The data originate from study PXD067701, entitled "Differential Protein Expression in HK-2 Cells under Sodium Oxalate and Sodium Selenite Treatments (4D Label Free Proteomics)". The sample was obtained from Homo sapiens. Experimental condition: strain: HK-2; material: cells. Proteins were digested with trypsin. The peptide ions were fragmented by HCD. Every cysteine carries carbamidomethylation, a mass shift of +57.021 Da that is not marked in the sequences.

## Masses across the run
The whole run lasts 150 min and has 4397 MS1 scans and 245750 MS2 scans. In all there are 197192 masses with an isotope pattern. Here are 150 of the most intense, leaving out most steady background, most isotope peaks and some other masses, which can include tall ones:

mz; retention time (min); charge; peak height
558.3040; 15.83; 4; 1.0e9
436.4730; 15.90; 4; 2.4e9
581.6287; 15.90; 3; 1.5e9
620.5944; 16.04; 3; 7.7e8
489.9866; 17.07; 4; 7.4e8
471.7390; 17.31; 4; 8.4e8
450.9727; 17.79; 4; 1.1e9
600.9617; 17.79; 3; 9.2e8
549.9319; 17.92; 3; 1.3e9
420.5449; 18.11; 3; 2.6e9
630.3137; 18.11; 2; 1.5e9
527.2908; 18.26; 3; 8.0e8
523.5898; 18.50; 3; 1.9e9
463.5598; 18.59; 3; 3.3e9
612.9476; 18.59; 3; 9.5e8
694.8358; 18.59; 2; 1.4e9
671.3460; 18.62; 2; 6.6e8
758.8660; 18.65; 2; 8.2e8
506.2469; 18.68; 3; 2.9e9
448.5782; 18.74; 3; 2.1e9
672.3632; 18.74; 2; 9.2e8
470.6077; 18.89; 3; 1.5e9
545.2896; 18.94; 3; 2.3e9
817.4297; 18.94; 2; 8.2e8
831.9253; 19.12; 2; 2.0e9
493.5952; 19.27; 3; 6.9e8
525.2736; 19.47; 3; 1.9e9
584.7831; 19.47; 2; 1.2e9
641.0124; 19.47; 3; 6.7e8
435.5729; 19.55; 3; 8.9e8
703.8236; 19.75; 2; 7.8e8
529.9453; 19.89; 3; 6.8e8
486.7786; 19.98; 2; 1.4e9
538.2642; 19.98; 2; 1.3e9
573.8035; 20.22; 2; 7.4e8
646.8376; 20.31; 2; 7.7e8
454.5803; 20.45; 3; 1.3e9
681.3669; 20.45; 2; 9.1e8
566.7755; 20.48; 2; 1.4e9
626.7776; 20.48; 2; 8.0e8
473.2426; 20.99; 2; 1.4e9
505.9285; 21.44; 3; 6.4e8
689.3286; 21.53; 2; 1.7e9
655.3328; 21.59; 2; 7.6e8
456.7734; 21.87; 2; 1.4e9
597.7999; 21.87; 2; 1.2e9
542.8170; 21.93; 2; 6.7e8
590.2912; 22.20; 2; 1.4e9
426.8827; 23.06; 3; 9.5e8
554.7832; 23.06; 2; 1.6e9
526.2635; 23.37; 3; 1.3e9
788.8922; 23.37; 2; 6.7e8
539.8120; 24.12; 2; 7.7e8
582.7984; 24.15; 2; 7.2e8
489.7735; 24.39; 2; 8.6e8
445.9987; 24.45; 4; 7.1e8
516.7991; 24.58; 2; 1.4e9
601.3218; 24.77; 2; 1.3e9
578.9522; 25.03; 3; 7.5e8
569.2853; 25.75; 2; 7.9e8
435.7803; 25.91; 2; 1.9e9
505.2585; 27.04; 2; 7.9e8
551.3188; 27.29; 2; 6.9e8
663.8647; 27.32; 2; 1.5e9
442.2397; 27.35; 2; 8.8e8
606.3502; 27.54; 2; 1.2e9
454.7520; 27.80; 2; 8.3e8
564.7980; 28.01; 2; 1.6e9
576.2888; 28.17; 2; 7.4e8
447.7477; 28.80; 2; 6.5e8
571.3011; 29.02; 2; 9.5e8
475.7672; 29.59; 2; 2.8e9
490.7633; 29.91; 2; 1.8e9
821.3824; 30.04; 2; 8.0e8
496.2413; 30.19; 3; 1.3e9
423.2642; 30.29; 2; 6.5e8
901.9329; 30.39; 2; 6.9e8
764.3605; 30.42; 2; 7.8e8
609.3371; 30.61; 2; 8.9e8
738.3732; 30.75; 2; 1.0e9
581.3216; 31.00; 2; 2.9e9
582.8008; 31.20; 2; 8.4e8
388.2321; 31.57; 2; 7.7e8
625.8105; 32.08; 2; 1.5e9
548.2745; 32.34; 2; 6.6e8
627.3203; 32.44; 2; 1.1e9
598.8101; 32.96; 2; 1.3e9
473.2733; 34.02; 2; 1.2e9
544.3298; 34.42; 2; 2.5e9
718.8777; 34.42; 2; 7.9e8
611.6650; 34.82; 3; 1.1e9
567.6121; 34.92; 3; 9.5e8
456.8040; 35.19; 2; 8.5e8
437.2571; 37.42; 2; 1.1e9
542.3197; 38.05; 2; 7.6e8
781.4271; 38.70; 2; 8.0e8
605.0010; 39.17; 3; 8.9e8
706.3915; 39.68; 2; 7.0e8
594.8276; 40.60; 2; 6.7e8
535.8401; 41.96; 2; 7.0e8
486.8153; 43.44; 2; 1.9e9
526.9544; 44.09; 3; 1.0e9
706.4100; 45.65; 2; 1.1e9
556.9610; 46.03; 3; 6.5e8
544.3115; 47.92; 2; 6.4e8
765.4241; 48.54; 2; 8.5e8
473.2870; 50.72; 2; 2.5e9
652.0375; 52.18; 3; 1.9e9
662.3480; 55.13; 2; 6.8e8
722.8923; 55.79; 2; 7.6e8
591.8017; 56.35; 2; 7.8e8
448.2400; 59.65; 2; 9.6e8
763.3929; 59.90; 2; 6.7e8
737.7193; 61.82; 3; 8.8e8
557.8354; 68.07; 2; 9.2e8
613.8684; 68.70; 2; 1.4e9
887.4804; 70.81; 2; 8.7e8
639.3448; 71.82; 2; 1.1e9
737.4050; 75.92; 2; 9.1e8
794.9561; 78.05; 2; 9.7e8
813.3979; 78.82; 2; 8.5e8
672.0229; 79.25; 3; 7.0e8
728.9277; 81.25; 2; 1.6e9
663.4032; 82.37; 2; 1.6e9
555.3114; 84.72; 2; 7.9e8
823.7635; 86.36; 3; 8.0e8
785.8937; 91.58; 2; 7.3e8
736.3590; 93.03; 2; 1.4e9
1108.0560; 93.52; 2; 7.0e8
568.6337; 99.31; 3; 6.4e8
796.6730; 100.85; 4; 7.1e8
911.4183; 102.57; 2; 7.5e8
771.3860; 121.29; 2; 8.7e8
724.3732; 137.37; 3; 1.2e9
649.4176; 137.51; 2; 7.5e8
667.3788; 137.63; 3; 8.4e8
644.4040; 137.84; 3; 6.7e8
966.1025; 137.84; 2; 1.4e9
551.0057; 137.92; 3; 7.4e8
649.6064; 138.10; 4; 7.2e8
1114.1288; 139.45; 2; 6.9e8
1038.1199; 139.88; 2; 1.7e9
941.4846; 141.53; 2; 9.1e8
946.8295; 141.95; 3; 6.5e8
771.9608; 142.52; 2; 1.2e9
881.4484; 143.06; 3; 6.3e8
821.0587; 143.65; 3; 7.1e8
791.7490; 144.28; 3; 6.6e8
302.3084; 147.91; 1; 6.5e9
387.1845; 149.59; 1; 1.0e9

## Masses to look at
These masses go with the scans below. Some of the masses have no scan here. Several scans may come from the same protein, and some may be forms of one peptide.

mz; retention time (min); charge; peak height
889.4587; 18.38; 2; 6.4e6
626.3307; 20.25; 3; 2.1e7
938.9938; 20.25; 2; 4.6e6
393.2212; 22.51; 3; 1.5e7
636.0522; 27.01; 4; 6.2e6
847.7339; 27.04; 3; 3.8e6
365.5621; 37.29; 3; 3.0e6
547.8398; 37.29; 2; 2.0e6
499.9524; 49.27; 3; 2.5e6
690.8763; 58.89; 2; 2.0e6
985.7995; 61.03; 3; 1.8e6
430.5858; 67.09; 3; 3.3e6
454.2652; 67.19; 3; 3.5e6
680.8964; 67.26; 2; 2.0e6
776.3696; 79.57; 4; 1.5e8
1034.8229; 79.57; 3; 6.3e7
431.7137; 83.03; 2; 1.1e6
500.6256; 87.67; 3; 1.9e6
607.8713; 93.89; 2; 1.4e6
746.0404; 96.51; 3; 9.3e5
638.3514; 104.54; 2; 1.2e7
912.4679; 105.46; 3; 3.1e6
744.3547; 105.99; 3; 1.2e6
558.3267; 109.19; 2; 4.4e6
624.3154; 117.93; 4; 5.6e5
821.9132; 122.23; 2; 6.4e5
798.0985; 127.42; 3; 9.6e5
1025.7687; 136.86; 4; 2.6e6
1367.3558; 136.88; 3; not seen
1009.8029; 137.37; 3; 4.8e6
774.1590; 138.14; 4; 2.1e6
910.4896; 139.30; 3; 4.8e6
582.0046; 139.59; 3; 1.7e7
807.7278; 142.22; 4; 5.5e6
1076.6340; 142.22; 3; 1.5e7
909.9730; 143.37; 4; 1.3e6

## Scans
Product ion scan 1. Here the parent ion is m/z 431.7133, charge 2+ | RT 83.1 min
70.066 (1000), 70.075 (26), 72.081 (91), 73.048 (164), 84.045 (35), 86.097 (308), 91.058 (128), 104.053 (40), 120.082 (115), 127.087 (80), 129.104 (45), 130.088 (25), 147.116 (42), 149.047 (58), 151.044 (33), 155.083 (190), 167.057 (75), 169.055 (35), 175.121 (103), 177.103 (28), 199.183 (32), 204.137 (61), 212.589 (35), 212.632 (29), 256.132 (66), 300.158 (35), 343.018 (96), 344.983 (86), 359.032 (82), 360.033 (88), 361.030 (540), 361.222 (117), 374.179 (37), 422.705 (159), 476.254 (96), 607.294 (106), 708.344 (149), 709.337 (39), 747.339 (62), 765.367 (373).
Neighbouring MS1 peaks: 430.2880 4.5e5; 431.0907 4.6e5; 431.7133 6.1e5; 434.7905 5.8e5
Plausible peptides: {"PGTMDSVR": "near certain"}
Ions assigned:
  175.121 y(1)
  361.222 y(3)
  476.254 y(4)
  607.294 y(5)
  708.344 y(6)
  765.367 y(7)
  155.083 b(2)
  256.132 b(3)
  374.179 y(7)-18^2
  127.087 a(2)
  422.705 parent-18^2
  70.066 P immonium
  72.081 V immonium
  104.053 M immonium

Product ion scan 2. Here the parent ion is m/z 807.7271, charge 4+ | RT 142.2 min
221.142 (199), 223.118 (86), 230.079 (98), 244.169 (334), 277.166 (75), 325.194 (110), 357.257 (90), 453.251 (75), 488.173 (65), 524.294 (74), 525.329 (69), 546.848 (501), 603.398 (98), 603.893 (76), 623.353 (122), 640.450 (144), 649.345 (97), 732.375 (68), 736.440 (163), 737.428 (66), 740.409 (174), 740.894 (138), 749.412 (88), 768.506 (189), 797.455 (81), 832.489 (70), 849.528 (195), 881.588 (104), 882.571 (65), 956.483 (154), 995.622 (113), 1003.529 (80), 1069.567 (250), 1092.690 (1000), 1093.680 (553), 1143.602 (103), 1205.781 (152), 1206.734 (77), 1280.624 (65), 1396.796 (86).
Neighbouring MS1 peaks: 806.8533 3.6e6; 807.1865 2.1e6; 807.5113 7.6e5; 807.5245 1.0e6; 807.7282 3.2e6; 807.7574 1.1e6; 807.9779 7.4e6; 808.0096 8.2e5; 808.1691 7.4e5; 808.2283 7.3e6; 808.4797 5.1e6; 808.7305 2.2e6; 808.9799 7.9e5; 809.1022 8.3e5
Plausible peptides: {"NDEELNKLLGK(carb)VTIAQGGVLPNIQAVLLPK": "toss-up"}
Ions assigned:
  244.169 y(2)
  357.257 y(3)
  640.450 y(6)
  768.506 y(7)
  881.588 y(8)
  995.622 y(9)
  1092.690 y(10)
  546.848 y(10)^2
  1205.781 y(11)
  603.398 y(11)^2
  230.079 b(2)
  488.173 b(4)
  956.483 b(8)
  1069.567 b(9)
  649.345 b(11)^2
  749.412 b(13)^2
  740.409 b(13)-18^2
  740.894 b(13)-17^2
  1003.529 b(19)-17^2
  453.251 int(PNIQ)

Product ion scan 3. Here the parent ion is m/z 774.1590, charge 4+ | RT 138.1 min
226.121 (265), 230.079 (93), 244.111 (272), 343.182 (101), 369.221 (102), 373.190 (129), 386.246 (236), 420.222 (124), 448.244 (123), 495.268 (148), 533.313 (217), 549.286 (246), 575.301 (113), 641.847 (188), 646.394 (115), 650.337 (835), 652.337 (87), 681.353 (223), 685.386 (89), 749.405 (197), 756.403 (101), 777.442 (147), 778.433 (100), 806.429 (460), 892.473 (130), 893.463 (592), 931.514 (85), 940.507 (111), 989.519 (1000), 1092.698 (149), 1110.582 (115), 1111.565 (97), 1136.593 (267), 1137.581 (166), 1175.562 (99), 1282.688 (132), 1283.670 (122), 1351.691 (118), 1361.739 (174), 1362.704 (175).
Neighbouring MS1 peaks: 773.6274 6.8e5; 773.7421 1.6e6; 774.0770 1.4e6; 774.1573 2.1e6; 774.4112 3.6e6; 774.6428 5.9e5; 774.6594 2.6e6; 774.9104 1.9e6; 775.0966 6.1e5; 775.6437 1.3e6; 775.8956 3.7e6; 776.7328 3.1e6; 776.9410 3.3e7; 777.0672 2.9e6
Plausible peptides: {"TLK(carb)LTTPTYGDLNHLVSATMSGVTTCLR": "toss-up"}
Ions assigned:
  448.244 y(3)
  549.286 y(4)
  650.337 y(5)
  749.405 y(6)
  806.429 y(7)
  893.463 y(8)
  386.246 b(3)
  369.221 b(3)-17
  940.507 b(17)-18^2

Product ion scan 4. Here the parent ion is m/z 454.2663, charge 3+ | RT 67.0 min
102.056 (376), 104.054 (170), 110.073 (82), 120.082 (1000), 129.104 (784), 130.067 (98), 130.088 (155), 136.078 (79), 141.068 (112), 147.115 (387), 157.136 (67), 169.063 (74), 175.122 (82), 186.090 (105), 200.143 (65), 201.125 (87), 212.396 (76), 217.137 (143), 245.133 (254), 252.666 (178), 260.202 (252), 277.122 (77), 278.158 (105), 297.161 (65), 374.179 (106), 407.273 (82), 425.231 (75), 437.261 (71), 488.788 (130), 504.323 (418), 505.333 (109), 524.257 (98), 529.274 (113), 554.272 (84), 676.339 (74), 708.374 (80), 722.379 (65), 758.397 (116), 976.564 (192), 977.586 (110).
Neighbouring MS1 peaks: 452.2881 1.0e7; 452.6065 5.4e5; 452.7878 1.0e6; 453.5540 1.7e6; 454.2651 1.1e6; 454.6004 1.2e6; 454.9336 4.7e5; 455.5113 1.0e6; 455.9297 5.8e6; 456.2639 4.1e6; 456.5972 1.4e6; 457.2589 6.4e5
Plausible peptides: {"ANAKPFEVPFLK": "near certain"}
Ions assigned:
  147.115 y(1)
  260.202 y(2)
  407.273 y(3)
  504.323 y(4)
  252.666 y(4)^2
  976.564 y(8)
  488.788 y(8)^2
  186.090 b(2)
  758.397 b(7)
  129.104 y(1)-18
  130.088 y(1)-17
  169.063 b(2)-17
  200.143 int(AK)
  217.137 int(PF-28)
  245.133 int(PF)
  277.122 int(FE)
  374.179 int(PFE)
  102.056 E immonium
  120.082 F immonium

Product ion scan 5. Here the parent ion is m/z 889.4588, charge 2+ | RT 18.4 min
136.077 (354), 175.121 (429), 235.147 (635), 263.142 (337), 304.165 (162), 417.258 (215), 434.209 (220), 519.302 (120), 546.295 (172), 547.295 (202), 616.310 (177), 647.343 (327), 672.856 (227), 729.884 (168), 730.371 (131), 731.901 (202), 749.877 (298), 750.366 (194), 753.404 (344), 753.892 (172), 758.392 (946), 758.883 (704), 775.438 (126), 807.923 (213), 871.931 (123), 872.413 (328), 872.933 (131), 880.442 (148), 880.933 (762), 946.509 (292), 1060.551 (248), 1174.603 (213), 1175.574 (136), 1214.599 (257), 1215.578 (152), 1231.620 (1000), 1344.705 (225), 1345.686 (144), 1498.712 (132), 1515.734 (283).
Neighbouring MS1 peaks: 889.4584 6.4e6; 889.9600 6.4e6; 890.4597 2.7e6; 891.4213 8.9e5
Plausible peptides: {"YVGNLGNNGNKTELER": "near certain"}
Ions assigned:
  175.121 y(1)
  304.165 y(2)
  546.295 y(4)
  647.343 y(5)
  775.438 y(6)
  946.509 y(8)
  1060.551 y(9)
  1174.603 y(10)
  1231.620 y(11)
  616.310 y(11)^2
  1344.705 y(12)
  672.856 y(12)^2
  729.884 y(13)^2
  758.392 y(14)^2
  807.923 y(15)^2
  263.142 b(2)
  434.209 b(4)
  547.295 b(5)
  749.877 y(14)-17^2
  1214.599 b(12)-18
  1215.578 b(12)-17
  235.147 a(2)
  519.302 a(5)
  880.442 parent-18^2
  136.077 Y immonium

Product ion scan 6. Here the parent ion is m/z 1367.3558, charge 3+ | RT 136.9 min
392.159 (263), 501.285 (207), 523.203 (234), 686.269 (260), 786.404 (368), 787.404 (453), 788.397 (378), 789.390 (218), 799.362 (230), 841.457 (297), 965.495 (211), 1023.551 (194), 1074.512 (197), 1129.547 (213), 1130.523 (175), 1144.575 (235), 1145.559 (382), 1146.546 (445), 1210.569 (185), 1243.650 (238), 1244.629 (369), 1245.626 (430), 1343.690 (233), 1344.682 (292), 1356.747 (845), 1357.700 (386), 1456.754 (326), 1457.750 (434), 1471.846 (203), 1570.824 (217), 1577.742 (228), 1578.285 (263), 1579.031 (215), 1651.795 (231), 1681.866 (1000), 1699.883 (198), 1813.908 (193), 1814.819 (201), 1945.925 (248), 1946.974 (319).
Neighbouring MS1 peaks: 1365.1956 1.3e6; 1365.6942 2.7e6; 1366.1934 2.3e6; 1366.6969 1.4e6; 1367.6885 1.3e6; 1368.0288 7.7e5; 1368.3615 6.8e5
Plausible peptides: {"NYNMYIFPVHWQFGQLDQHPIDGYLSHTELAPLR": "toss-up"}
Ions assigned:
  1023.551 y(9)
  1356.747 y(12)
  1681.866 y(15)
  841.457 y(15)^2
  1946.974 y(17)
  392.159 b(3)
  523.203 b(4)
  686.269 b(5)
  799.362 b(6)
  965.495 y(17)-17^2
  1245.626 y(22)-17^2

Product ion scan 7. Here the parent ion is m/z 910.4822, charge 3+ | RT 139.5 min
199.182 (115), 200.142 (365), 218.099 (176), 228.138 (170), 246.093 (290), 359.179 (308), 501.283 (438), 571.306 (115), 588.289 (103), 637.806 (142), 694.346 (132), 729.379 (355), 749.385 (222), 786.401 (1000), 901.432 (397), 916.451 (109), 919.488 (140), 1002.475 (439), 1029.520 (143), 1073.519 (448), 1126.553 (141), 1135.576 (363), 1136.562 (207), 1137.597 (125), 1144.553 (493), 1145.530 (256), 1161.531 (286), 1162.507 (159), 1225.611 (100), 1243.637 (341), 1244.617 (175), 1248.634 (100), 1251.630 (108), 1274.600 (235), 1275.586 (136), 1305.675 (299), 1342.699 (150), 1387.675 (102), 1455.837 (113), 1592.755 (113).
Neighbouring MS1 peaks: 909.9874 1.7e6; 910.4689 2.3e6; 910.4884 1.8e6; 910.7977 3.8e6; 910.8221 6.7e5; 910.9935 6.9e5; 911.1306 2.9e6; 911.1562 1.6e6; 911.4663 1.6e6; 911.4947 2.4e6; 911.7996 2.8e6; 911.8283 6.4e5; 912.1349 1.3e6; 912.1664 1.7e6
Plausible peptides: {"VVSGAEAELKCVVLGEPPPVVVWEK with a calcium ion in place of two protons (+37.947 Da); the site is not settled": "toss-up"}
Ions assigned:
  1274.600 y(11)
  637.806 y(11)^2
  1387.675 y(12)
  694.346 y(12)^2
  1144.553 b(11)
  1243.637 b(12)
  1342.699 b(13)
  1126.553 b(11)-18
  1225.611 b(12)-18

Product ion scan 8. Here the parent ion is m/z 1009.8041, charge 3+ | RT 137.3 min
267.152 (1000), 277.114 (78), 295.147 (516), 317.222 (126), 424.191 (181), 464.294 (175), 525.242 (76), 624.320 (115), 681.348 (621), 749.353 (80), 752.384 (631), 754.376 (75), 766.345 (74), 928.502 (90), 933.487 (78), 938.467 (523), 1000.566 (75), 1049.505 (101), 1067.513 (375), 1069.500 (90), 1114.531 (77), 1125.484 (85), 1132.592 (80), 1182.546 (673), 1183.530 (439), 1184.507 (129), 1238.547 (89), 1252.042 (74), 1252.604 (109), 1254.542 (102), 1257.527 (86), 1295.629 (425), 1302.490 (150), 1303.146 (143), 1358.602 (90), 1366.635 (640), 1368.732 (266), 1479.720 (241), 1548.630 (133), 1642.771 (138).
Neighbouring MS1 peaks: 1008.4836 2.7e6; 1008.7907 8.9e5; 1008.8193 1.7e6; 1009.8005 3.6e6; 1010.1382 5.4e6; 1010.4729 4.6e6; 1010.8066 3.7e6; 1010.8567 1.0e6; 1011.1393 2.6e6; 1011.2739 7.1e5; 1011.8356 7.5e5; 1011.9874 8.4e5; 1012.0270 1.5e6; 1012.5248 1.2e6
Plausible peptides: {"FFETCDLDNDKYIALDEWAGCFGIK": "near certain"}
Ions assigned:
  317.222 y(3)
  464.294 y(4)
  624.320 y(5)
  681.348 y(6)
  752.384 y(7)
  938.467 y(8)
  1067.513 y(9)
  1182.546 y(10)
  1295.629 y(11)
  1366.635 y(12)
  1479.720 y(13)
  1642.771 y(14)
  1114.531 y(19)^2
  295.147 b(2)
  424.191 b(3)
  525.242 b(4)
  1548.630 b(12)
  1049.505 y(9)-18
  1358.602 y(23)-17^2
  267.152 a(2)

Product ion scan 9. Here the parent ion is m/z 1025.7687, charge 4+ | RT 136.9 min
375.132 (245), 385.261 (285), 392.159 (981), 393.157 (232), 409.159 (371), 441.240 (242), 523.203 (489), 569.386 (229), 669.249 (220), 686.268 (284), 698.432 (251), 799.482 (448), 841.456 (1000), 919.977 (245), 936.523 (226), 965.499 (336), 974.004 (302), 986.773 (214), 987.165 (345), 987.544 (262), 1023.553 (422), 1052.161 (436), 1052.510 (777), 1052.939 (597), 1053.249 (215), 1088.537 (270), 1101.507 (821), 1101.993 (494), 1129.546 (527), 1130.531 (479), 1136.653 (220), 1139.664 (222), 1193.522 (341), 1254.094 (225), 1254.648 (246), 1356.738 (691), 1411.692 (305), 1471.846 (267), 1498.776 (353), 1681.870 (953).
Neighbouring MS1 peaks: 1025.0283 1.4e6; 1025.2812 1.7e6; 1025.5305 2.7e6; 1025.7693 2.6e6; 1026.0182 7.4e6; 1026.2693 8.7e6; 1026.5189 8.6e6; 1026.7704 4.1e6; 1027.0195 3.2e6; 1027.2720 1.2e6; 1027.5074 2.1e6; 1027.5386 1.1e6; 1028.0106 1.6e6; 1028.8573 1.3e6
Plausible peptides: {"NYNMYIFPVHWQFGQLDQHPIDGYLSHTELAPLR": "very likely"}
Ions assigned:
  385.261 y(3)
  569.386 y(5)
  698.432 y(6)
  799.482 y(7)
  936.523 y(8)
  1023.553 y(9)
  1136.653 y(10)
  1356.738 y(12)
  1681.870 y(15)
  841.456 y(15)^2
  974.004 y(17)^2
  392.159 b(3)
  523.203 b(4)
  686.268 b(5)
  965.499 y(17)-17^2
  375.132 b(3)-17
  669.249 b(5)-17
  409.159 int(YNM)

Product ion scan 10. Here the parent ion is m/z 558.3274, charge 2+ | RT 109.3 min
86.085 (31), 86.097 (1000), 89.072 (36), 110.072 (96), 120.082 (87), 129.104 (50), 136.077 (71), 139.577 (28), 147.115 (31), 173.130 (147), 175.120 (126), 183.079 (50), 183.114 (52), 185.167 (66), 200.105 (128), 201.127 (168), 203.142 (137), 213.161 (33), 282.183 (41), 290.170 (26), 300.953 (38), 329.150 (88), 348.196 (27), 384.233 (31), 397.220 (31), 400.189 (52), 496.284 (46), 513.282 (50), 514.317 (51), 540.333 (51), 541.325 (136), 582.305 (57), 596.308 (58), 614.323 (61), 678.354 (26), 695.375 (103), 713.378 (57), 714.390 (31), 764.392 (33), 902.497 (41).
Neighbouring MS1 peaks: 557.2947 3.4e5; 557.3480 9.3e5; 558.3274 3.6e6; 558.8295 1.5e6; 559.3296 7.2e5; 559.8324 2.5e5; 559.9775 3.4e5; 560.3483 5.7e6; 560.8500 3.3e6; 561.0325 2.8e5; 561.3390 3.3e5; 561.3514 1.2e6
Plausible peptides: {"AQEALTVLSLA": "near certain"}
Ions assigned:
  203.142 y(2)
  290.170 y(3)
  200.105 b(2)
  329.150 b(3)
  400.189 b(4)
  614.323 b(6)
  183.079 b(2)-17
  596.308 b(6)-18
  695.375 b(7)-18
  173.130 int(TV-28)
  183.114 int(TV-18)
  185.167 int(VL-28)
  201.127 int(TV)
  213.161 int(VL)
  86.097 L/I immonium

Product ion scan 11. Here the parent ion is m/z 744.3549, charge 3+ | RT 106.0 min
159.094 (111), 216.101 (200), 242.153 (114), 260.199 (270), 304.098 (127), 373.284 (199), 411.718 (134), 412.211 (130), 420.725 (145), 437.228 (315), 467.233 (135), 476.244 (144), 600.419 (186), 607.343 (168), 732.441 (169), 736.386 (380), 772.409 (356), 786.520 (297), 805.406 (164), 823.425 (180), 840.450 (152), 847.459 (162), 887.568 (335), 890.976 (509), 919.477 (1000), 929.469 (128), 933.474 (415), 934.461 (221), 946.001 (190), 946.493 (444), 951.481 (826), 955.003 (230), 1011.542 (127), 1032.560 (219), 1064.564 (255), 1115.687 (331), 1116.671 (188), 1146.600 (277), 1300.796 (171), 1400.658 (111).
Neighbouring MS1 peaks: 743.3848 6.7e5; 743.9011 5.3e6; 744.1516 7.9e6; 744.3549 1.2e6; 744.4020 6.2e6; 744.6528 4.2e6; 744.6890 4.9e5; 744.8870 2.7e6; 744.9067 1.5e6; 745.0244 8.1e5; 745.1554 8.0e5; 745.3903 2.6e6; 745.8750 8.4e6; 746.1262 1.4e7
Plausible peptides: {"DGMALDEVWDSSHFALQPGR": "toss-up"}
Ions assigned:
  1400.658 y(12)
  304.098 b(3)
  159.094 W immonium

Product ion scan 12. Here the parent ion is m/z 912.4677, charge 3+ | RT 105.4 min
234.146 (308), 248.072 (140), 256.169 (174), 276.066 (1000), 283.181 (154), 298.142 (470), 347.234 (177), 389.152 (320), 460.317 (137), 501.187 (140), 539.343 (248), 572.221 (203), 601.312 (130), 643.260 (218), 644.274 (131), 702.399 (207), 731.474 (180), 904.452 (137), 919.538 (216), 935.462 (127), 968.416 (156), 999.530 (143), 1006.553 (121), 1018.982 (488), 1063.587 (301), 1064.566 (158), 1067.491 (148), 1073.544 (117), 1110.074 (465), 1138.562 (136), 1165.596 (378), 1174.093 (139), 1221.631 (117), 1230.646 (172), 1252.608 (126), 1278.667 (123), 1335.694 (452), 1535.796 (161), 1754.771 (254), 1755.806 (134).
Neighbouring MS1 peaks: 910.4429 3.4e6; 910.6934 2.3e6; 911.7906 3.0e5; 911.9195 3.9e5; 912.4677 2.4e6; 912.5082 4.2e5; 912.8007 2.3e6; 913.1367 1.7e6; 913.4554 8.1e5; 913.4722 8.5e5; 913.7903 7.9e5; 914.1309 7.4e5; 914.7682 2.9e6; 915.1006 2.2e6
Plausible peptides: {"DCLQGFQLTHSLGGGTGSGMGTLLISK": "toss-up", "DCLQGFQLTHSLGGGTGSGMGTLLLSK": "toss-up"}
I/L variants: identical fragment masses.
Ions assigned under the best match:
  234.146 y(2)
  347.234 y(3)
  460.317 y(4)
  731.474 y(7)
  919.538 y(9)
  1006.553 y(10)
  1063.587 y(11)
  1221.631 y(13)
  1278.667 y(14)
  1335.694 y(15)
  1535.796 y(17)
  1110.074 y(23)^2
  1174.093 y(24)^2
  1230.646 y(25)^2
  276.066 b(2)
  389.152 b(3)
  999.530 y(21)-17^2
  1165.596 y(24)-17^2
  248.072 a(2)

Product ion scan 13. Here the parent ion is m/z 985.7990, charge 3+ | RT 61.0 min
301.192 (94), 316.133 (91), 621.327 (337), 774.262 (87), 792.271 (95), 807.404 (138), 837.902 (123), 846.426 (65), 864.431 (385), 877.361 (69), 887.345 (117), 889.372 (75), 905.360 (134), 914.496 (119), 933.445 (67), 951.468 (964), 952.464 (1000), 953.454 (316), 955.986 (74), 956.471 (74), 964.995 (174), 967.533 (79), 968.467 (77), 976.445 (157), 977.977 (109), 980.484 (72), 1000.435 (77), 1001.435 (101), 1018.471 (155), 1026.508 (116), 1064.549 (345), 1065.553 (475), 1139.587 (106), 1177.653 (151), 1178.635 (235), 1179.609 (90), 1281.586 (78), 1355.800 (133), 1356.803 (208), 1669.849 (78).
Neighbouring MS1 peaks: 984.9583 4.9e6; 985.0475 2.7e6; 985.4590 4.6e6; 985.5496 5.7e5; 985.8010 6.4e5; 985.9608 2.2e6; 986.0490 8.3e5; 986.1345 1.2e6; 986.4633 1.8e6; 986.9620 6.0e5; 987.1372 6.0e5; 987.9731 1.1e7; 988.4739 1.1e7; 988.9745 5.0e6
Plausible peptides: {"WEVISDEHGIDPTGTYHGDSDLQLDR": "toss-up"}
Ions assigned:
  846.426 y(7)
  1018.471 y(9)
  837.902 y(15)^2
  980.484 y(18)^2
  316.133 b(2)
  1281.586 b(11)
  1001.435 y(9)-17

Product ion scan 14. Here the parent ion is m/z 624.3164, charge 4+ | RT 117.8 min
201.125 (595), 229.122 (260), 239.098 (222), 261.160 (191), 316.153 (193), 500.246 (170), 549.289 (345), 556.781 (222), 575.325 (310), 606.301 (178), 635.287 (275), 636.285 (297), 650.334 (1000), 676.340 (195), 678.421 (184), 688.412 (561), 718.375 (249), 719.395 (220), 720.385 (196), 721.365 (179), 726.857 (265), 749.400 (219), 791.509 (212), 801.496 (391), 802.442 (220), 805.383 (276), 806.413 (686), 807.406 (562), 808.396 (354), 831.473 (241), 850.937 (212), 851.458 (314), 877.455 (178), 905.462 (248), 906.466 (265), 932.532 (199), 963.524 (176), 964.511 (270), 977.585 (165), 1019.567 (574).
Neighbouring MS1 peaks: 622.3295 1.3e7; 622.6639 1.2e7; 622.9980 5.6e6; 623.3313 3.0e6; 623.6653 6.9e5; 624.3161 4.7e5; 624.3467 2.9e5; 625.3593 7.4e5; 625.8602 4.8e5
Plausible peptides: {"TPTYGDLNHLVSATMSGVTTCLR": "very likely"}
Ions assigned:
  549.289 y(4)
  650.334 y(5)
  749.400 y(6)
  806.413 y(7)
  556.781 b(10)^2
  606.301 b(11)^2
  808.396 y(15)-17^2
  676.340 b(13)-18^2
  726.857 b(14)-18^2

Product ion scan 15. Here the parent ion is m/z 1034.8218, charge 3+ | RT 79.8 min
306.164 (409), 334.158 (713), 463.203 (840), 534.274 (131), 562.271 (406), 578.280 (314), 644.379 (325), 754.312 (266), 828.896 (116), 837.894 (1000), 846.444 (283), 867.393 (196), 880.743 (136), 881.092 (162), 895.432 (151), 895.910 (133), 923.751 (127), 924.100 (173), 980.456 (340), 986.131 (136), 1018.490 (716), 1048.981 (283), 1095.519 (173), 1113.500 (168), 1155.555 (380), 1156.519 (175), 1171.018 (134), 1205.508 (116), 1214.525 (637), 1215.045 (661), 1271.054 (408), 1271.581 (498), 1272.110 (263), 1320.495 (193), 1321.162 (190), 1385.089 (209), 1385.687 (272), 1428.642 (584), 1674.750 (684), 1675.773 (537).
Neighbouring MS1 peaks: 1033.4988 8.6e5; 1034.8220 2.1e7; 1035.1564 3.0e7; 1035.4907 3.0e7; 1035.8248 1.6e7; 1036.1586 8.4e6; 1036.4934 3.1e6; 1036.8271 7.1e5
Plausible peptides: {"FWEVISDEHGIDPTGTYHGDSDLQLDR": "near certain"}
Ions assigned:
  644.379 y(5)
  846.444 y(7)
  1018.490 y(9)
  1155.555 y(10)
  578.280 y(10)^2
  1674.750 y(15)
  837.894 y(15)^2
  980.456 y(18)^2
  1048.981 y(19)^2
  1113.500 y(20)^2
  1171.018 y(21)^2
  1214.525 y(22)^2
  1271.054 y(23)^2
  334.158 b(2)
  463.203 b(3)
  562.271 b(4)
  1428.642 b(12)
  828.896 y(15)-18^2
  1205.508 y(22)-18^2
  306.164 a(2)
  534.274 a(4)

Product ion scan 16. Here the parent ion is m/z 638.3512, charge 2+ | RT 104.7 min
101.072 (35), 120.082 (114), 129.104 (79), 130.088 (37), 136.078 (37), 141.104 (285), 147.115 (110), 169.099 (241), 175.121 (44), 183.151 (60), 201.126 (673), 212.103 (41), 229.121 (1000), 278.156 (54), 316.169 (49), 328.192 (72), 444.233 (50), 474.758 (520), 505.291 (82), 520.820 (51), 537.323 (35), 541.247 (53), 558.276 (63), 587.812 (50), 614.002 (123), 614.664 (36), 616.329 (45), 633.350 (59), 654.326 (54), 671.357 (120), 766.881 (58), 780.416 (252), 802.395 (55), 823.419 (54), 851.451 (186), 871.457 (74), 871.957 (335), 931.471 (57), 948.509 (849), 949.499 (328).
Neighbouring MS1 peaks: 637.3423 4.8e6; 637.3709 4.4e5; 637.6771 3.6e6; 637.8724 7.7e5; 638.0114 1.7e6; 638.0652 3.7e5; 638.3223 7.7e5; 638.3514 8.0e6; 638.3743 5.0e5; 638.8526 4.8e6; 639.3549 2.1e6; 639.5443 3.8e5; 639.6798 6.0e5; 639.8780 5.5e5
Plausible peptides: {"DLVPAFQNLMK": "near certain"}
Ions assigned:
  147.115 y(1)
  278.156 y(2)
  505.291 y(4)
  633.350 y(5)
  780.416 y(6)
  851.451 y(7)
  948.509 y(8)
  474.758 y(8)^2
  229.121 b(2)
  328.192 b(3)
  129.104 y(1)-18
  130.088 y(1)-17
  201.126 a(2)
  141.104 int(PA-28)
  169.099 int(PA)
  316.169 int(PAF)
  558.276 int(PAFQN)
  671.357 int(PAFQNL)
  101.072 Q immonium
  120.082 F immonium

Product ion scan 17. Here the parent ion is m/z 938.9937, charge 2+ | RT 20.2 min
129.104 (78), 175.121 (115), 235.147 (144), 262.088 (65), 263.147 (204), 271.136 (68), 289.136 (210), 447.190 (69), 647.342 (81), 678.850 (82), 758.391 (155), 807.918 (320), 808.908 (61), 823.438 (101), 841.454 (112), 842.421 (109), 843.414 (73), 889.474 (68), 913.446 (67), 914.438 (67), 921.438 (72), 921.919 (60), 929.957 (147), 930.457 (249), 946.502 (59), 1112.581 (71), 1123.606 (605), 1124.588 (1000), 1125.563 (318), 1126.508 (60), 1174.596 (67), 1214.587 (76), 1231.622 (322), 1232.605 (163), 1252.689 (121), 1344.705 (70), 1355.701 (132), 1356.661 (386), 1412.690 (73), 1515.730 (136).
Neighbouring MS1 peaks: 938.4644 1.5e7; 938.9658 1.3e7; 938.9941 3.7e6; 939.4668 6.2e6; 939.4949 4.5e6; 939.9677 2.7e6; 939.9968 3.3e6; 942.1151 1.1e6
Against scan 5, this peptide measures about 99.07 Da heavier. Shared peaks include that scan's y(1), y(5), y(8), y(10), y(11), y(12), y(14)^2 and y(15)^2.
Plausible peptides: {"VYVGNLGNNGNKTELER": "near certain"}
Ions assigned:
  175.121 y(1)
  647.342 y(5)
  889.474 y(7)
  946.502 y(8)
  1174.596 y(10)
  1231.622 y(11)
  1344.705 y(12)
  1515.730 y(14)
  758.391 y(14)^2
  807.918 y(15)^2
  263.147 b(2)
  1214.587 y(11)-17
  913.446 b(9)-18
  914.438 b(9)-17
  843.414 b(16)-17^2
  235.147 a(2)
  930.457 parent-17^2

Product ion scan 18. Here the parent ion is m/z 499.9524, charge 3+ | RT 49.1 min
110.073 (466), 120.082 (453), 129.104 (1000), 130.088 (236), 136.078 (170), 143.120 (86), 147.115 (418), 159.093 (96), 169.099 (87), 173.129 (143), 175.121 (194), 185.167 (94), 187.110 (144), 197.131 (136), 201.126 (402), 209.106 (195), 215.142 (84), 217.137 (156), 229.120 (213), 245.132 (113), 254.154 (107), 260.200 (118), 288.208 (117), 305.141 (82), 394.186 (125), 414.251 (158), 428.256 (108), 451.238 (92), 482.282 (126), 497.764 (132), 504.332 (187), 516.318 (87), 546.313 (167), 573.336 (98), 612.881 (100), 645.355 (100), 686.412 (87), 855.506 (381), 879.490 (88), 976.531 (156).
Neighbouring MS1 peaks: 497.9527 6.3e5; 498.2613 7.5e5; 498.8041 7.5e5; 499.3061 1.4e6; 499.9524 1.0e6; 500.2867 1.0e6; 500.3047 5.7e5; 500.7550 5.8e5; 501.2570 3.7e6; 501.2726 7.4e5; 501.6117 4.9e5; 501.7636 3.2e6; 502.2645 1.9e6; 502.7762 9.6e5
Relative to scan 4, this peptide measures about 137.06 Da heavier. Recurring here: scan 4's y(1), y(2) and y(4).
Plausible peptides: {"HANAKPFEVPFLK": "near certain"}
Ions assigned:
  147.115 y(1)
  260.200 y(2)
  504.332 y(4)
  879.490 y(7)
  645.355 y(11)^2
  209.106 b(2)
  394.186 b(4)
  497.764 b(9)^2
  129.104 y(1)-18
  130.088 y(1)-17
  305.141 b(3)-18
  110.073 H immonium
  120.082 F immonium

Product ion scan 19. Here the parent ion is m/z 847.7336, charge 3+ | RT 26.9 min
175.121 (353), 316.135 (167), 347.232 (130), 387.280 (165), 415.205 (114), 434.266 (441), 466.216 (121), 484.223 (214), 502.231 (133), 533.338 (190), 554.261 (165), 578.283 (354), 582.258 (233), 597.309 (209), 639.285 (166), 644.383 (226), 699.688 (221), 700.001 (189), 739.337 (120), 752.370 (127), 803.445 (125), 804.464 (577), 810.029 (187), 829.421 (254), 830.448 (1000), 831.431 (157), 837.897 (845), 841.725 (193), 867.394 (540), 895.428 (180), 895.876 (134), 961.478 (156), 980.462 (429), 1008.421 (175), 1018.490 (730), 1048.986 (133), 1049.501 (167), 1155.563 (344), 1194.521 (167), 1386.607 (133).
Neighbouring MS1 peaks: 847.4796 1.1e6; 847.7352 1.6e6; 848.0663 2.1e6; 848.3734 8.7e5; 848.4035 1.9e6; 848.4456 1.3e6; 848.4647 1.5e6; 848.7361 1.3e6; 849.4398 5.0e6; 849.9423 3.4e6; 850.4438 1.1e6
Compared with scan 15, the neutral mass is about 561.26 Da lighter. Shared peaks include that scan's y(5), y(9), y(10), y(10)^2, y(15)^2, y(18)^2 and y(19)^2. Shifted by that mass: that scan's b(12) to 867.394 (b(8) here).
Plausible peptides: {"ISDEHGIDPTGTYHGDSDLQLDR": "very likely"}
Ions assigned:
  175.121 y(1)
  644.383 y(5)
  961.478 y(8)
  1018.490 y(9)
  1155.563 y(10)
  578.283 y(10)^2
  837.897 y(15)^2
  895.428 y(16)^2
  980.462 y(18)^2
  1048.986 y(19)^2
  582.258 b(5)
  639.285 b(6)
  752.370 b(7)
  867.394 b(8)
  1386.607 b(13)
  829.421 y(7)-17
  415.205 y(7)-17^2
  554.261 a(5)
  841.725 parent-18^3

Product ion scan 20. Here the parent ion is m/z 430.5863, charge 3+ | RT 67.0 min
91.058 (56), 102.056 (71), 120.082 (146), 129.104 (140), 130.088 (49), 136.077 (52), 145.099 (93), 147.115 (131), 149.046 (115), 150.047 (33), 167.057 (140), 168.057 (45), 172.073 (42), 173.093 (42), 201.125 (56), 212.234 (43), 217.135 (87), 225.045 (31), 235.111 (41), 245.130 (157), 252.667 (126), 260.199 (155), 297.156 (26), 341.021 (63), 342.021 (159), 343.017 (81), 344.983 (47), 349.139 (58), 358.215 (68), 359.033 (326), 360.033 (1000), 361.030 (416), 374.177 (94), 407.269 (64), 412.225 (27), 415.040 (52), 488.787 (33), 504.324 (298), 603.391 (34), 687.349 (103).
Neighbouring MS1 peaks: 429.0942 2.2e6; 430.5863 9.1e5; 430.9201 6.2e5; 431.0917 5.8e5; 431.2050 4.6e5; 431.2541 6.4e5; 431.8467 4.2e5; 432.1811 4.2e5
Against scan 4, this peptide measures about 71.04 Da lighter. The peaks in common include that scan's y(1), y(2), y(3), y(4), y(4)^2 and y(8)^2. Moved by the same mass: scan 4's b(7) to 687.349 (b(6) here).
Plausible peptides: {"NAKPFEVPFLK": "near certain"}
Ions assigned:
  147.115 y(1)
  260.199 y(2)
  407.269 y(3)
  504.324 y(4)
  252.667 y(4)^2
  603.391 y(5)
  488.787 y(8)^2
  687.349 b(6)
  129.104 y(1)-18
  130.088 y(1)-17
  358.215 y(6)-17^2
  297.156 b(3)-17
  374.177 int(PFE)
  102.056 E immonium
  120.082 F immonium

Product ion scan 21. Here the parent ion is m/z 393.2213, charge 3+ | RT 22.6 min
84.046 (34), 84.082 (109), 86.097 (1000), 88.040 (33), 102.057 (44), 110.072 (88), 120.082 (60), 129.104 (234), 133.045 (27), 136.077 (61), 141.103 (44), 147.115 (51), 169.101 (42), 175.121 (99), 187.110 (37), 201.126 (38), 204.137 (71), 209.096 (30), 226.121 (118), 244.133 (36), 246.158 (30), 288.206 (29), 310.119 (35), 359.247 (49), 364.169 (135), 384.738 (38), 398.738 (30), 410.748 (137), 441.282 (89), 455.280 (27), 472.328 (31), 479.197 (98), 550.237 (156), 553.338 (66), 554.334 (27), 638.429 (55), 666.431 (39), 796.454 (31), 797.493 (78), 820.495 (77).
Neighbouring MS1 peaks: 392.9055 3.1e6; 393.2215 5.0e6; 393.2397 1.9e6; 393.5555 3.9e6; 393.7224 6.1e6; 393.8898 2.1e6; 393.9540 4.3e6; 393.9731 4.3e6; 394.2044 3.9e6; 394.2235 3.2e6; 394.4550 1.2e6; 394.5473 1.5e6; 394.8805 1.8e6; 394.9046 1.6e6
Plausible peptides: {"AGDHPVELLAR": "likely"}
Ions assigned:
  175.121 y(1)
  246.158 y(2)
  359.247 y(3)
  472.328 y(4)
  797.493 y(7)
  310.119 int(GDH)
  84.046 E-18 immonium
  86.097 L/I immonium
  88.040 D immonium
  102.057 E immonium
  110.072 H immonium

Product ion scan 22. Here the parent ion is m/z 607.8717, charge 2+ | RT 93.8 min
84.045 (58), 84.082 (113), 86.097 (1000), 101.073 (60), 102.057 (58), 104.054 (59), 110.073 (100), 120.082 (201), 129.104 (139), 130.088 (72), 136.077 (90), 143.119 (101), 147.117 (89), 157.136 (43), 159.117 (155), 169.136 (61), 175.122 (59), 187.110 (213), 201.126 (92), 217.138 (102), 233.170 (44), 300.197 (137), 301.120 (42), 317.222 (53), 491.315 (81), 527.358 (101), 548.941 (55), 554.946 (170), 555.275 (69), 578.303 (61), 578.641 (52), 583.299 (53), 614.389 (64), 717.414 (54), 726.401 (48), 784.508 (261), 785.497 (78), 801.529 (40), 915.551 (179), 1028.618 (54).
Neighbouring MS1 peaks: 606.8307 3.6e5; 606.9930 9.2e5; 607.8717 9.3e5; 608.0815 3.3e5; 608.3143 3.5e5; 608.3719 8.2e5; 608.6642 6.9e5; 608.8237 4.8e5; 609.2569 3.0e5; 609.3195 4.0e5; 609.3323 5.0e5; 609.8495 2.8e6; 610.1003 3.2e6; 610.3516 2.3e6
Plausible peptides: {"SVIMGLSPILGK": "near certain"}
Ions assigned:
  147.117 y(1)
  317.222 y(3)
  527.358 y(5)
  614.389 y(6)
  784.508 y(8)
  915.551 y(9)
  1028.618 y(10)
  187.110 b(2)
  300.197 b(3)
  129.104 y(1)-18
  130.088 y(1)-17
  159.117 a(2)
  201.126 int(LS)
  84.082 K-17 immonium
  86.097 L/I immonium
  104.054 M immonium

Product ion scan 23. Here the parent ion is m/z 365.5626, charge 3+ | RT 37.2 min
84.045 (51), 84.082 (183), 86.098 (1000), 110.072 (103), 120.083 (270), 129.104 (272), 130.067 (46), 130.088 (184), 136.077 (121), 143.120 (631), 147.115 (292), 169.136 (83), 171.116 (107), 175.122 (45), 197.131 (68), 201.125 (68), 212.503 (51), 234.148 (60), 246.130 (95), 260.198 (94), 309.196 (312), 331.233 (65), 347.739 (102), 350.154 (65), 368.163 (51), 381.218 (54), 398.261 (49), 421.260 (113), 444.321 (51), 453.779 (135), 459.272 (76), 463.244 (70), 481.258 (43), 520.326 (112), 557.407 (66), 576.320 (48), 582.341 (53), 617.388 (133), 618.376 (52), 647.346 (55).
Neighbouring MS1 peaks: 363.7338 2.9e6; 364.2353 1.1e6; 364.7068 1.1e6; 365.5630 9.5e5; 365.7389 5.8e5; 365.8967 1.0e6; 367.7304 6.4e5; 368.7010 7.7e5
Plausible peptides: {"GLETHLIALK": "near certain"}
Ions assigned:
  147.115 y(1)
  260.198 y(2)
  331.233 y(3)
  444.321 y(4)
  557.407 y(5)
  347.739 y(6)^2
  398.261 y(7)^2
  171.116 b(2)
  129.104 y(1)-18
  130.088 y(1)-17
  453.779 y(8)-18^2
  143.120 a(2)
  84.045 E-18 immonium
  84.082 K-17 immonium
  86.098 L/I immonium
  110.072 H immonium

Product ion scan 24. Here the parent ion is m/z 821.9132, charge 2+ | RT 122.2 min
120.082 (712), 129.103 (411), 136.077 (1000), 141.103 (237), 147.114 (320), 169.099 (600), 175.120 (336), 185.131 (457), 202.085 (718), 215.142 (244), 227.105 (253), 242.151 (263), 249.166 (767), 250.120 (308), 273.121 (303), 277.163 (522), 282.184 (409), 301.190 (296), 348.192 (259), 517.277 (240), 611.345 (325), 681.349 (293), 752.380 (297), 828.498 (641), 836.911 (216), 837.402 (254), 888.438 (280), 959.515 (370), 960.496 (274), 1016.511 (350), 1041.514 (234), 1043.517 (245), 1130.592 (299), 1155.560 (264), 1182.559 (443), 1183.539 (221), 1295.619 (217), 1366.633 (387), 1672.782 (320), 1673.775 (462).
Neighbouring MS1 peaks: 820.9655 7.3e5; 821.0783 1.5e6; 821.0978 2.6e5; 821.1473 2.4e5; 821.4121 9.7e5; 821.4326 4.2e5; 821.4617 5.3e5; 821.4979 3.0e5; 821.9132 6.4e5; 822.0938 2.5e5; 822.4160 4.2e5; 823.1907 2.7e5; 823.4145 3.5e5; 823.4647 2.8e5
Against scan 8, the neutral mass is about 1384.58 Da lighter. Shared peaks include that scan's y(6), y(7), y(11) and y(12).
Plausible peptides: {"YIALDEWAGCFGIK": "very likely"}
Ions assigned:
  147.114 y(1)
  681.349 y(6)
  752.380 y(7)
  1295.619 y(11)
  1366.633 y(12)
  348.192 b(3)
  129.103 y(1)-18
  249.166 a(2)
  120.082 F immonium
  136.077 Y immonium

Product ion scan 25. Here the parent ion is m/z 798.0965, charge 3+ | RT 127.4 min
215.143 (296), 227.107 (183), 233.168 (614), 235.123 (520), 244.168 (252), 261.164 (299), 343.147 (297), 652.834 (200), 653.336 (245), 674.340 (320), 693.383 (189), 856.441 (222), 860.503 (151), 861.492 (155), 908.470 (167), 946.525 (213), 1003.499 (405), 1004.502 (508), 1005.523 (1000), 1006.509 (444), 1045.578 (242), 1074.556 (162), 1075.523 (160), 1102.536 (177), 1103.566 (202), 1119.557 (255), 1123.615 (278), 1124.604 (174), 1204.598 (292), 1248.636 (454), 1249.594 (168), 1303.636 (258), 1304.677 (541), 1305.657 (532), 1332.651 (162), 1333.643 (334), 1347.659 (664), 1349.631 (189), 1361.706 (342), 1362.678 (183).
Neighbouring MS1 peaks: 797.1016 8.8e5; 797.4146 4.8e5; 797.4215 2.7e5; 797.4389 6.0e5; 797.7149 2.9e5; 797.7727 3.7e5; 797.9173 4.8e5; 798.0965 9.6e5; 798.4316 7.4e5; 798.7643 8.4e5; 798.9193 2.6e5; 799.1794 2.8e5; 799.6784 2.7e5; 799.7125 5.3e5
Plausible peptides: {"QSLLGPPPVGVPMNPSQFNLSGR": "very likely"}
Ions assigned:
  908.470 y(8)
  1005.523 y(9)
  1119.557 y(10)
  1347.659 y(12)
  674.340 y(12)^2
  693.383 b(7)
  946.525 b(10)
  1102.536 y(10)-17
  1123.615 y(22)-18^2
  343.147 int(PMN)

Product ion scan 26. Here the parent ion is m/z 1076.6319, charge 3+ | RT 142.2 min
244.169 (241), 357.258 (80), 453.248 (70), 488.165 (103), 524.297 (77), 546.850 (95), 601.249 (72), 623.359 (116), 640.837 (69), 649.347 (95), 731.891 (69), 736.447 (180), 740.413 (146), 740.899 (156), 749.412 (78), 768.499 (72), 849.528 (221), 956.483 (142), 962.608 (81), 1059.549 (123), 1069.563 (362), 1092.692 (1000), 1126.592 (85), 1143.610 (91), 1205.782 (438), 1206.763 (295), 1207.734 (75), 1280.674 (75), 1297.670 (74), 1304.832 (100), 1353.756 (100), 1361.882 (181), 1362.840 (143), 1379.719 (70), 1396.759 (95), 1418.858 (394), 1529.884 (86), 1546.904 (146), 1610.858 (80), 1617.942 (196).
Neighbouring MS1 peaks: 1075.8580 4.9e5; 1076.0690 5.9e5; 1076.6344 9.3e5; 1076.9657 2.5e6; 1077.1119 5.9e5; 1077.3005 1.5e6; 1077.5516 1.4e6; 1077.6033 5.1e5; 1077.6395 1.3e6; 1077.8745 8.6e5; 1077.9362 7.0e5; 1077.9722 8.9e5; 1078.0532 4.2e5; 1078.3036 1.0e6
Plausible peptides: {"NDEELNKLLGK(carb)VTIAQGGVLPNIQAVLLPK": "very likely"}
Ions assigned:
  244.169 y(2)
  357.258 y(3)
  768.499 y(7)
  1092.692 y(10)
  546.850 y(10)^2
  1205.782 y(11)
  1304.832 y(12)
  1361.882 y(13)
  1418.858 y(14)
  1546.904 y(15)
  1617.942 y(16)
  488.165 b(4)
  601.249 b(5)
  956.483 b(8)
  1069.563 b(9)
  1126.592 b(10)
  1297.670 b(11)
  649.347 b(11)^2
  1396.759 b(12)
  749.412 b(13)^2
  1610.858 b(14)
  1529.884 y(15)-17
  1280.674 b(11)-17
  640.837 b(11)-17^2
  1379.719 b(12)-17
  740.413 b(13)-18^2
  740.899 b(13)-17^2
  453.248 int(PNIQ)
  623.359 int(PNIQAV)

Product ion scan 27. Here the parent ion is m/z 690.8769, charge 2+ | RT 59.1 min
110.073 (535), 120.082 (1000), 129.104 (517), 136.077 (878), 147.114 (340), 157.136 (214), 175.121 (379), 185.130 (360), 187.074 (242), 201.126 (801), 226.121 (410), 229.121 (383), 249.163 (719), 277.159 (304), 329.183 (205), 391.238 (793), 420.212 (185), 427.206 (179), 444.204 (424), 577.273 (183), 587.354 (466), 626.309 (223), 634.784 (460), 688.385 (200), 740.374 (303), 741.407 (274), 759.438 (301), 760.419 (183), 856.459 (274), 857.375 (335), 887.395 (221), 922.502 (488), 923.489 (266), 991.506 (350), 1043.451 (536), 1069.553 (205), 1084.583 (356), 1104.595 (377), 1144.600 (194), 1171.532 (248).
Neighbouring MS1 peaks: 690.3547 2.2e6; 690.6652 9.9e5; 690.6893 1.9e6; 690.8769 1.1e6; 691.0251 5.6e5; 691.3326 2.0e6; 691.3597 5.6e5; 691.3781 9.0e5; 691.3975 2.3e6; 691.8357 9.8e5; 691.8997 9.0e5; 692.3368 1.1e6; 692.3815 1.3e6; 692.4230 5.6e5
Plausible peptides: {"YIISEELISEGK": "likely"}
Ions assigned:
  147.114 y(1)
  420.212 y(4)
  991.506 y(9)
  1104.595 y(10)
  277.159 b(2)
  129.104 y(1)-18
  249.163 a(2)
  136.077 Y immonium

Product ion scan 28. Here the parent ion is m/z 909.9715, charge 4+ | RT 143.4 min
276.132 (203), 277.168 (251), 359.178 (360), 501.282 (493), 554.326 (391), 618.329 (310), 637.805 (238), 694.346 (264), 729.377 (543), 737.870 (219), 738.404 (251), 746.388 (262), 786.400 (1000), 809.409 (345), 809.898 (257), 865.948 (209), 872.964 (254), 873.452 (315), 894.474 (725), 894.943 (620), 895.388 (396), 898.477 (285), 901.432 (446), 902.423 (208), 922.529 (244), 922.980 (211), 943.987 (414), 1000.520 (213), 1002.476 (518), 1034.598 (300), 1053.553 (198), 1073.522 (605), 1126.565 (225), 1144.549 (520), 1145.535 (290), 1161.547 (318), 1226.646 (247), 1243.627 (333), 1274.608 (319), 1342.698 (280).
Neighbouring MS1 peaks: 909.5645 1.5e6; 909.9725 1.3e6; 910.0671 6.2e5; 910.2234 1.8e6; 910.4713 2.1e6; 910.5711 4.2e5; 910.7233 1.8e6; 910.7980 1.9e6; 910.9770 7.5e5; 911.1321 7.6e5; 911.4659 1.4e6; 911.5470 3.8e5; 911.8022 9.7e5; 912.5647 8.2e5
Plausible peptides: {"FQSAAIGALQEASEAYLVGLFEDTNLCAIHAK(carb)R": "long shot"}
Ions assigned:
  554.326 y(4)
  898.477 y(7)
  1226.646 y(10)
  809.409 y(13)^2
  865.948 y(14)^2
  943.987 y(16)^2
  1000.520 y(17)^2
  276.132 b(2)
  618.329 b(6)
  746.388 b(8)
  1073.522 y(18)-17^2

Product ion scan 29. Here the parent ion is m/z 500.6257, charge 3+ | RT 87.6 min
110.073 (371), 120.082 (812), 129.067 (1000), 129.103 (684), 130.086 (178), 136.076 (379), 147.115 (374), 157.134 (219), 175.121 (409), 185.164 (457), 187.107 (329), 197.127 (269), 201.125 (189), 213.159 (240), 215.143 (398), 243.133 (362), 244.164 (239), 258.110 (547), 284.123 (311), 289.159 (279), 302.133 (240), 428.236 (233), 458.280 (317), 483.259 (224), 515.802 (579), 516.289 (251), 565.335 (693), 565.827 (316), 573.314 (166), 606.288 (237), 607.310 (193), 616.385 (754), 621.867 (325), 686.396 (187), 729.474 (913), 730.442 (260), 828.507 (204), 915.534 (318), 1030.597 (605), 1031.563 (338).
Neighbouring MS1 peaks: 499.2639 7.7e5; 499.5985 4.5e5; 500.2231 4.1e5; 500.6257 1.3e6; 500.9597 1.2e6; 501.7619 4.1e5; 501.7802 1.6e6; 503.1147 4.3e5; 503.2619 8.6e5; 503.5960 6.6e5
Plausible peptides: {"GAELVDSVLDVVRK": "near certain"}
Ions assigned:
  147.115 y(1)
  616.385 y(5)
  729.474 y(6)
  458.280 y(8)^2
  1030.597 y(9)
  515.802 y(9)^2
  565.335 y(10)^2
  621.867 y(11)^2
  686.396 y(12)^2
  129.067 b(2)
  258.110 b(3)
  129.103 y(1)-18
  130.086 y(1)-17
  187.107 int(SV)
  243.133 int(EL)

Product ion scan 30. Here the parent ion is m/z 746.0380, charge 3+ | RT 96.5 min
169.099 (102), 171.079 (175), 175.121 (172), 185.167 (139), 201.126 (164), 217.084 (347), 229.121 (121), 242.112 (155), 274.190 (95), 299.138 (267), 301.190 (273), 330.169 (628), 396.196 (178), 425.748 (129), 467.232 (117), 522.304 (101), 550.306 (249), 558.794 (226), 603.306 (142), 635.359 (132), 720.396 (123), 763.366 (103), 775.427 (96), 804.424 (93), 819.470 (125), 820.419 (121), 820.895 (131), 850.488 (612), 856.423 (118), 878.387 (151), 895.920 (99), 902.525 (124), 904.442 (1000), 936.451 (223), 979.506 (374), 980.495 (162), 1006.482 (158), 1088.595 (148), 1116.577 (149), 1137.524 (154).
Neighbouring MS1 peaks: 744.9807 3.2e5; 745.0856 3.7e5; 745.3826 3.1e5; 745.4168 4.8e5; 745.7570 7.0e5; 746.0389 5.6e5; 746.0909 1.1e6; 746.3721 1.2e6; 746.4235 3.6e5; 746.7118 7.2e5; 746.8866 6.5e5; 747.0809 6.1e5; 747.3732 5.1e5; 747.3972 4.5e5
Plausible peptides: {"TDLVPAFQNLMKDCEAEVR": "very likely"}
Ions assigned:
  175.121 y(1)
  274.190 y(2)
  603.306 y(5)
  878.387 y(7)
  1006.482 y(8)
  1137.524 y(9)
  904.442 y(15)^2
  217.084 b(2)
  330.169 b(3)
  229.121 y(4)-17^2
  895.920 y(15)-17^2

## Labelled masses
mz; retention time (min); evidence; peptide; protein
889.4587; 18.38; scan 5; YVGNLGNNGNKTELER; SRSF3
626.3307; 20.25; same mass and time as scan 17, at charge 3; VYVGNLGNNGNKTELER; SRSF3
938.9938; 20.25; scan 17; VYVGNLGNNGNKTELER; SRSF3
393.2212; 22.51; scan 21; AGDHPVELLAR (uncertain); SPARC, if the peptide is right
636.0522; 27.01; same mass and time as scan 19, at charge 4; ISDEHGIDPTGTYHGDSDLQLDR; TUBB
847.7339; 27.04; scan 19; ISDEHGIDPTGTYHGDSDLQLDR; TUBB
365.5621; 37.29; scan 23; GLETHLIALK; NAA25
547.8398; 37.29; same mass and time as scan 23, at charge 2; GLETHLIALK; NAA25
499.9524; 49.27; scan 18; HANAKPFEVPFLK; NUDT5
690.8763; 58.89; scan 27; YIISEELISEGK (uncertain); NUDT5, if the peptide is right
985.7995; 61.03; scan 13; WEVISDEHGIDPTGTYHGDSDLQLDR (uncertain); TUBB, if the peptide is right
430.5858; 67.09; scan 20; NAKPFEVPFLK; NUDT5
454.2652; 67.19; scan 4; ANAKPFEVPFLK; NUDT5
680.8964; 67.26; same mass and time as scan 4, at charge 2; ANAKPFEVPFLK; NUDT5
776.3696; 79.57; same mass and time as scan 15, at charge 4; FWEVISDEHGIDPTGTYHGDSDLQLDR; TUBB
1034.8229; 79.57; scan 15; FWEVISDEHGIDPTGTYHGDSDLQLDR; TUBB
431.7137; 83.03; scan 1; PGTMDSVR; TUBB (or a close relative)
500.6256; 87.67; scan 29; GAELVDSVLDVVRK; TUBB (or a close relative)
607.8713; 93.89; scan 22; SVIMGLSPILGK; PPP2R1A
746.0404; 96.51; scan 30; TDLVPAFQNLMKDCEAEVR; PPP2R1A
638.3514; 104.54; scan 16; DLVPAFQNLMK; PPP2R1A
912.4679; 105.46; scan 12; DCLQGFQLTHSLGGGTGSGMGTLLISK (I or L uncertain); TUBB (or a close relative)
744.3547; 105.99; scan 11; DGMALDEVWDSSHFALQPGR (uncertain); OBSL1, if the peptide is right
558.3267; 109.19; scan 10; AQEALTVLSLA; PPP2R1A
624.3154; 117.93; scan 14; TPTYGDLNHLVSATMSGVTTCLR; TUBB (or a close relative)
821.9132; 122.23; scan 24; YIALDEWAGCFGIK; SPARC
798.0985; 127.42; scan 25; QSLLGPPPVGVPMNPSQFNLSGR; CIZ1
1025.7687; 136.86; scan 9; NYNMYIFPVHWQFGQLDQHPIDGYLSHTELAPLR; SPARC
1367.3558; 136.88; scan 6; NYNMYIFPVHWQFGQLDQHPIDGYLSHTELAPLR (uncertain); SPARC, if the peptide is right
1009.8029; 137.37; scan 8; FFETCDLDNDKYIALDEWAGCFGIK; SPARC
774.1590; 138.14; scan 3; TLK(carb)LTTPTYGDLNHLVSATMSGVTTCLR (only a guess); TUBB (or a close relative), if the peptide is right
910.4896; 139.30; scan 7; VVSGAEAELKCVVLGEPPPVVVWEK + a calcium ion in place of two protons (+37.947 Da) (site open) (only a guess); OBSL1, if the peptide is right
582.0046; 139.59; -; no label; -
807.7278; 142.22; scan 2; NDEELNKLLGK(carb)VTIAQGGVLPNIQAVLLPK (only a guess); H2AC7 (or a close relative), if the peptide is right
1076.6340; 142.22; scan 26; NDEELNKLLGK(carb)VTIAQGGVLPNIQAVLLPK; H2AC7 (or a close relative)
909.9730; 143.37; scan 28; FQSAAIGALQEASEAYLVGLFEDTNLCAIHAK(carb)R (only a guess); H3-3A, if the peptide is right

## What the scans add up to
- Scans 1, 12, 14, 15, 19 and 29: 6 peptides of Tubulin beta chain (TUBB, P07437). These scans cover residues 20-46, 70-77, 109-122, 128-154 and 219-241 of its 444 residues. 4 of the peptides could also come from a close relative. Scans 3 and 13 may belong here too.
- Scans 4, 18 and 20: 3 peptides of ADP-sugar pyrophosphatase (NUDT5, Q9UKK9). These scans cover residues 206-218 of its 219 residues. Scan 27 may belong here too.
- Scans 5 and 17: 2 peptides of Serine/arginine-rich splicing factor 3 (SRSF3, P84103). These scans cover residues 12-28 of its 164 residues.
- Scans 8, 9 and 24: 3 peptides of SPARC (SPARC, P09486). These scans cover residues 223-256 and 269-293 of its 303 residues. Scans 6 and 21 may belong here too.
- Scans 10, 16, 22 and 30: 4 peptides of Serine/threonine-protein phosphatase 2A 65 kDa regulatory subunit A alpha isoform (PPP2R1A, P30153). These scans cover residues 281-299, 347-358 and 579-589 of its 589 residues.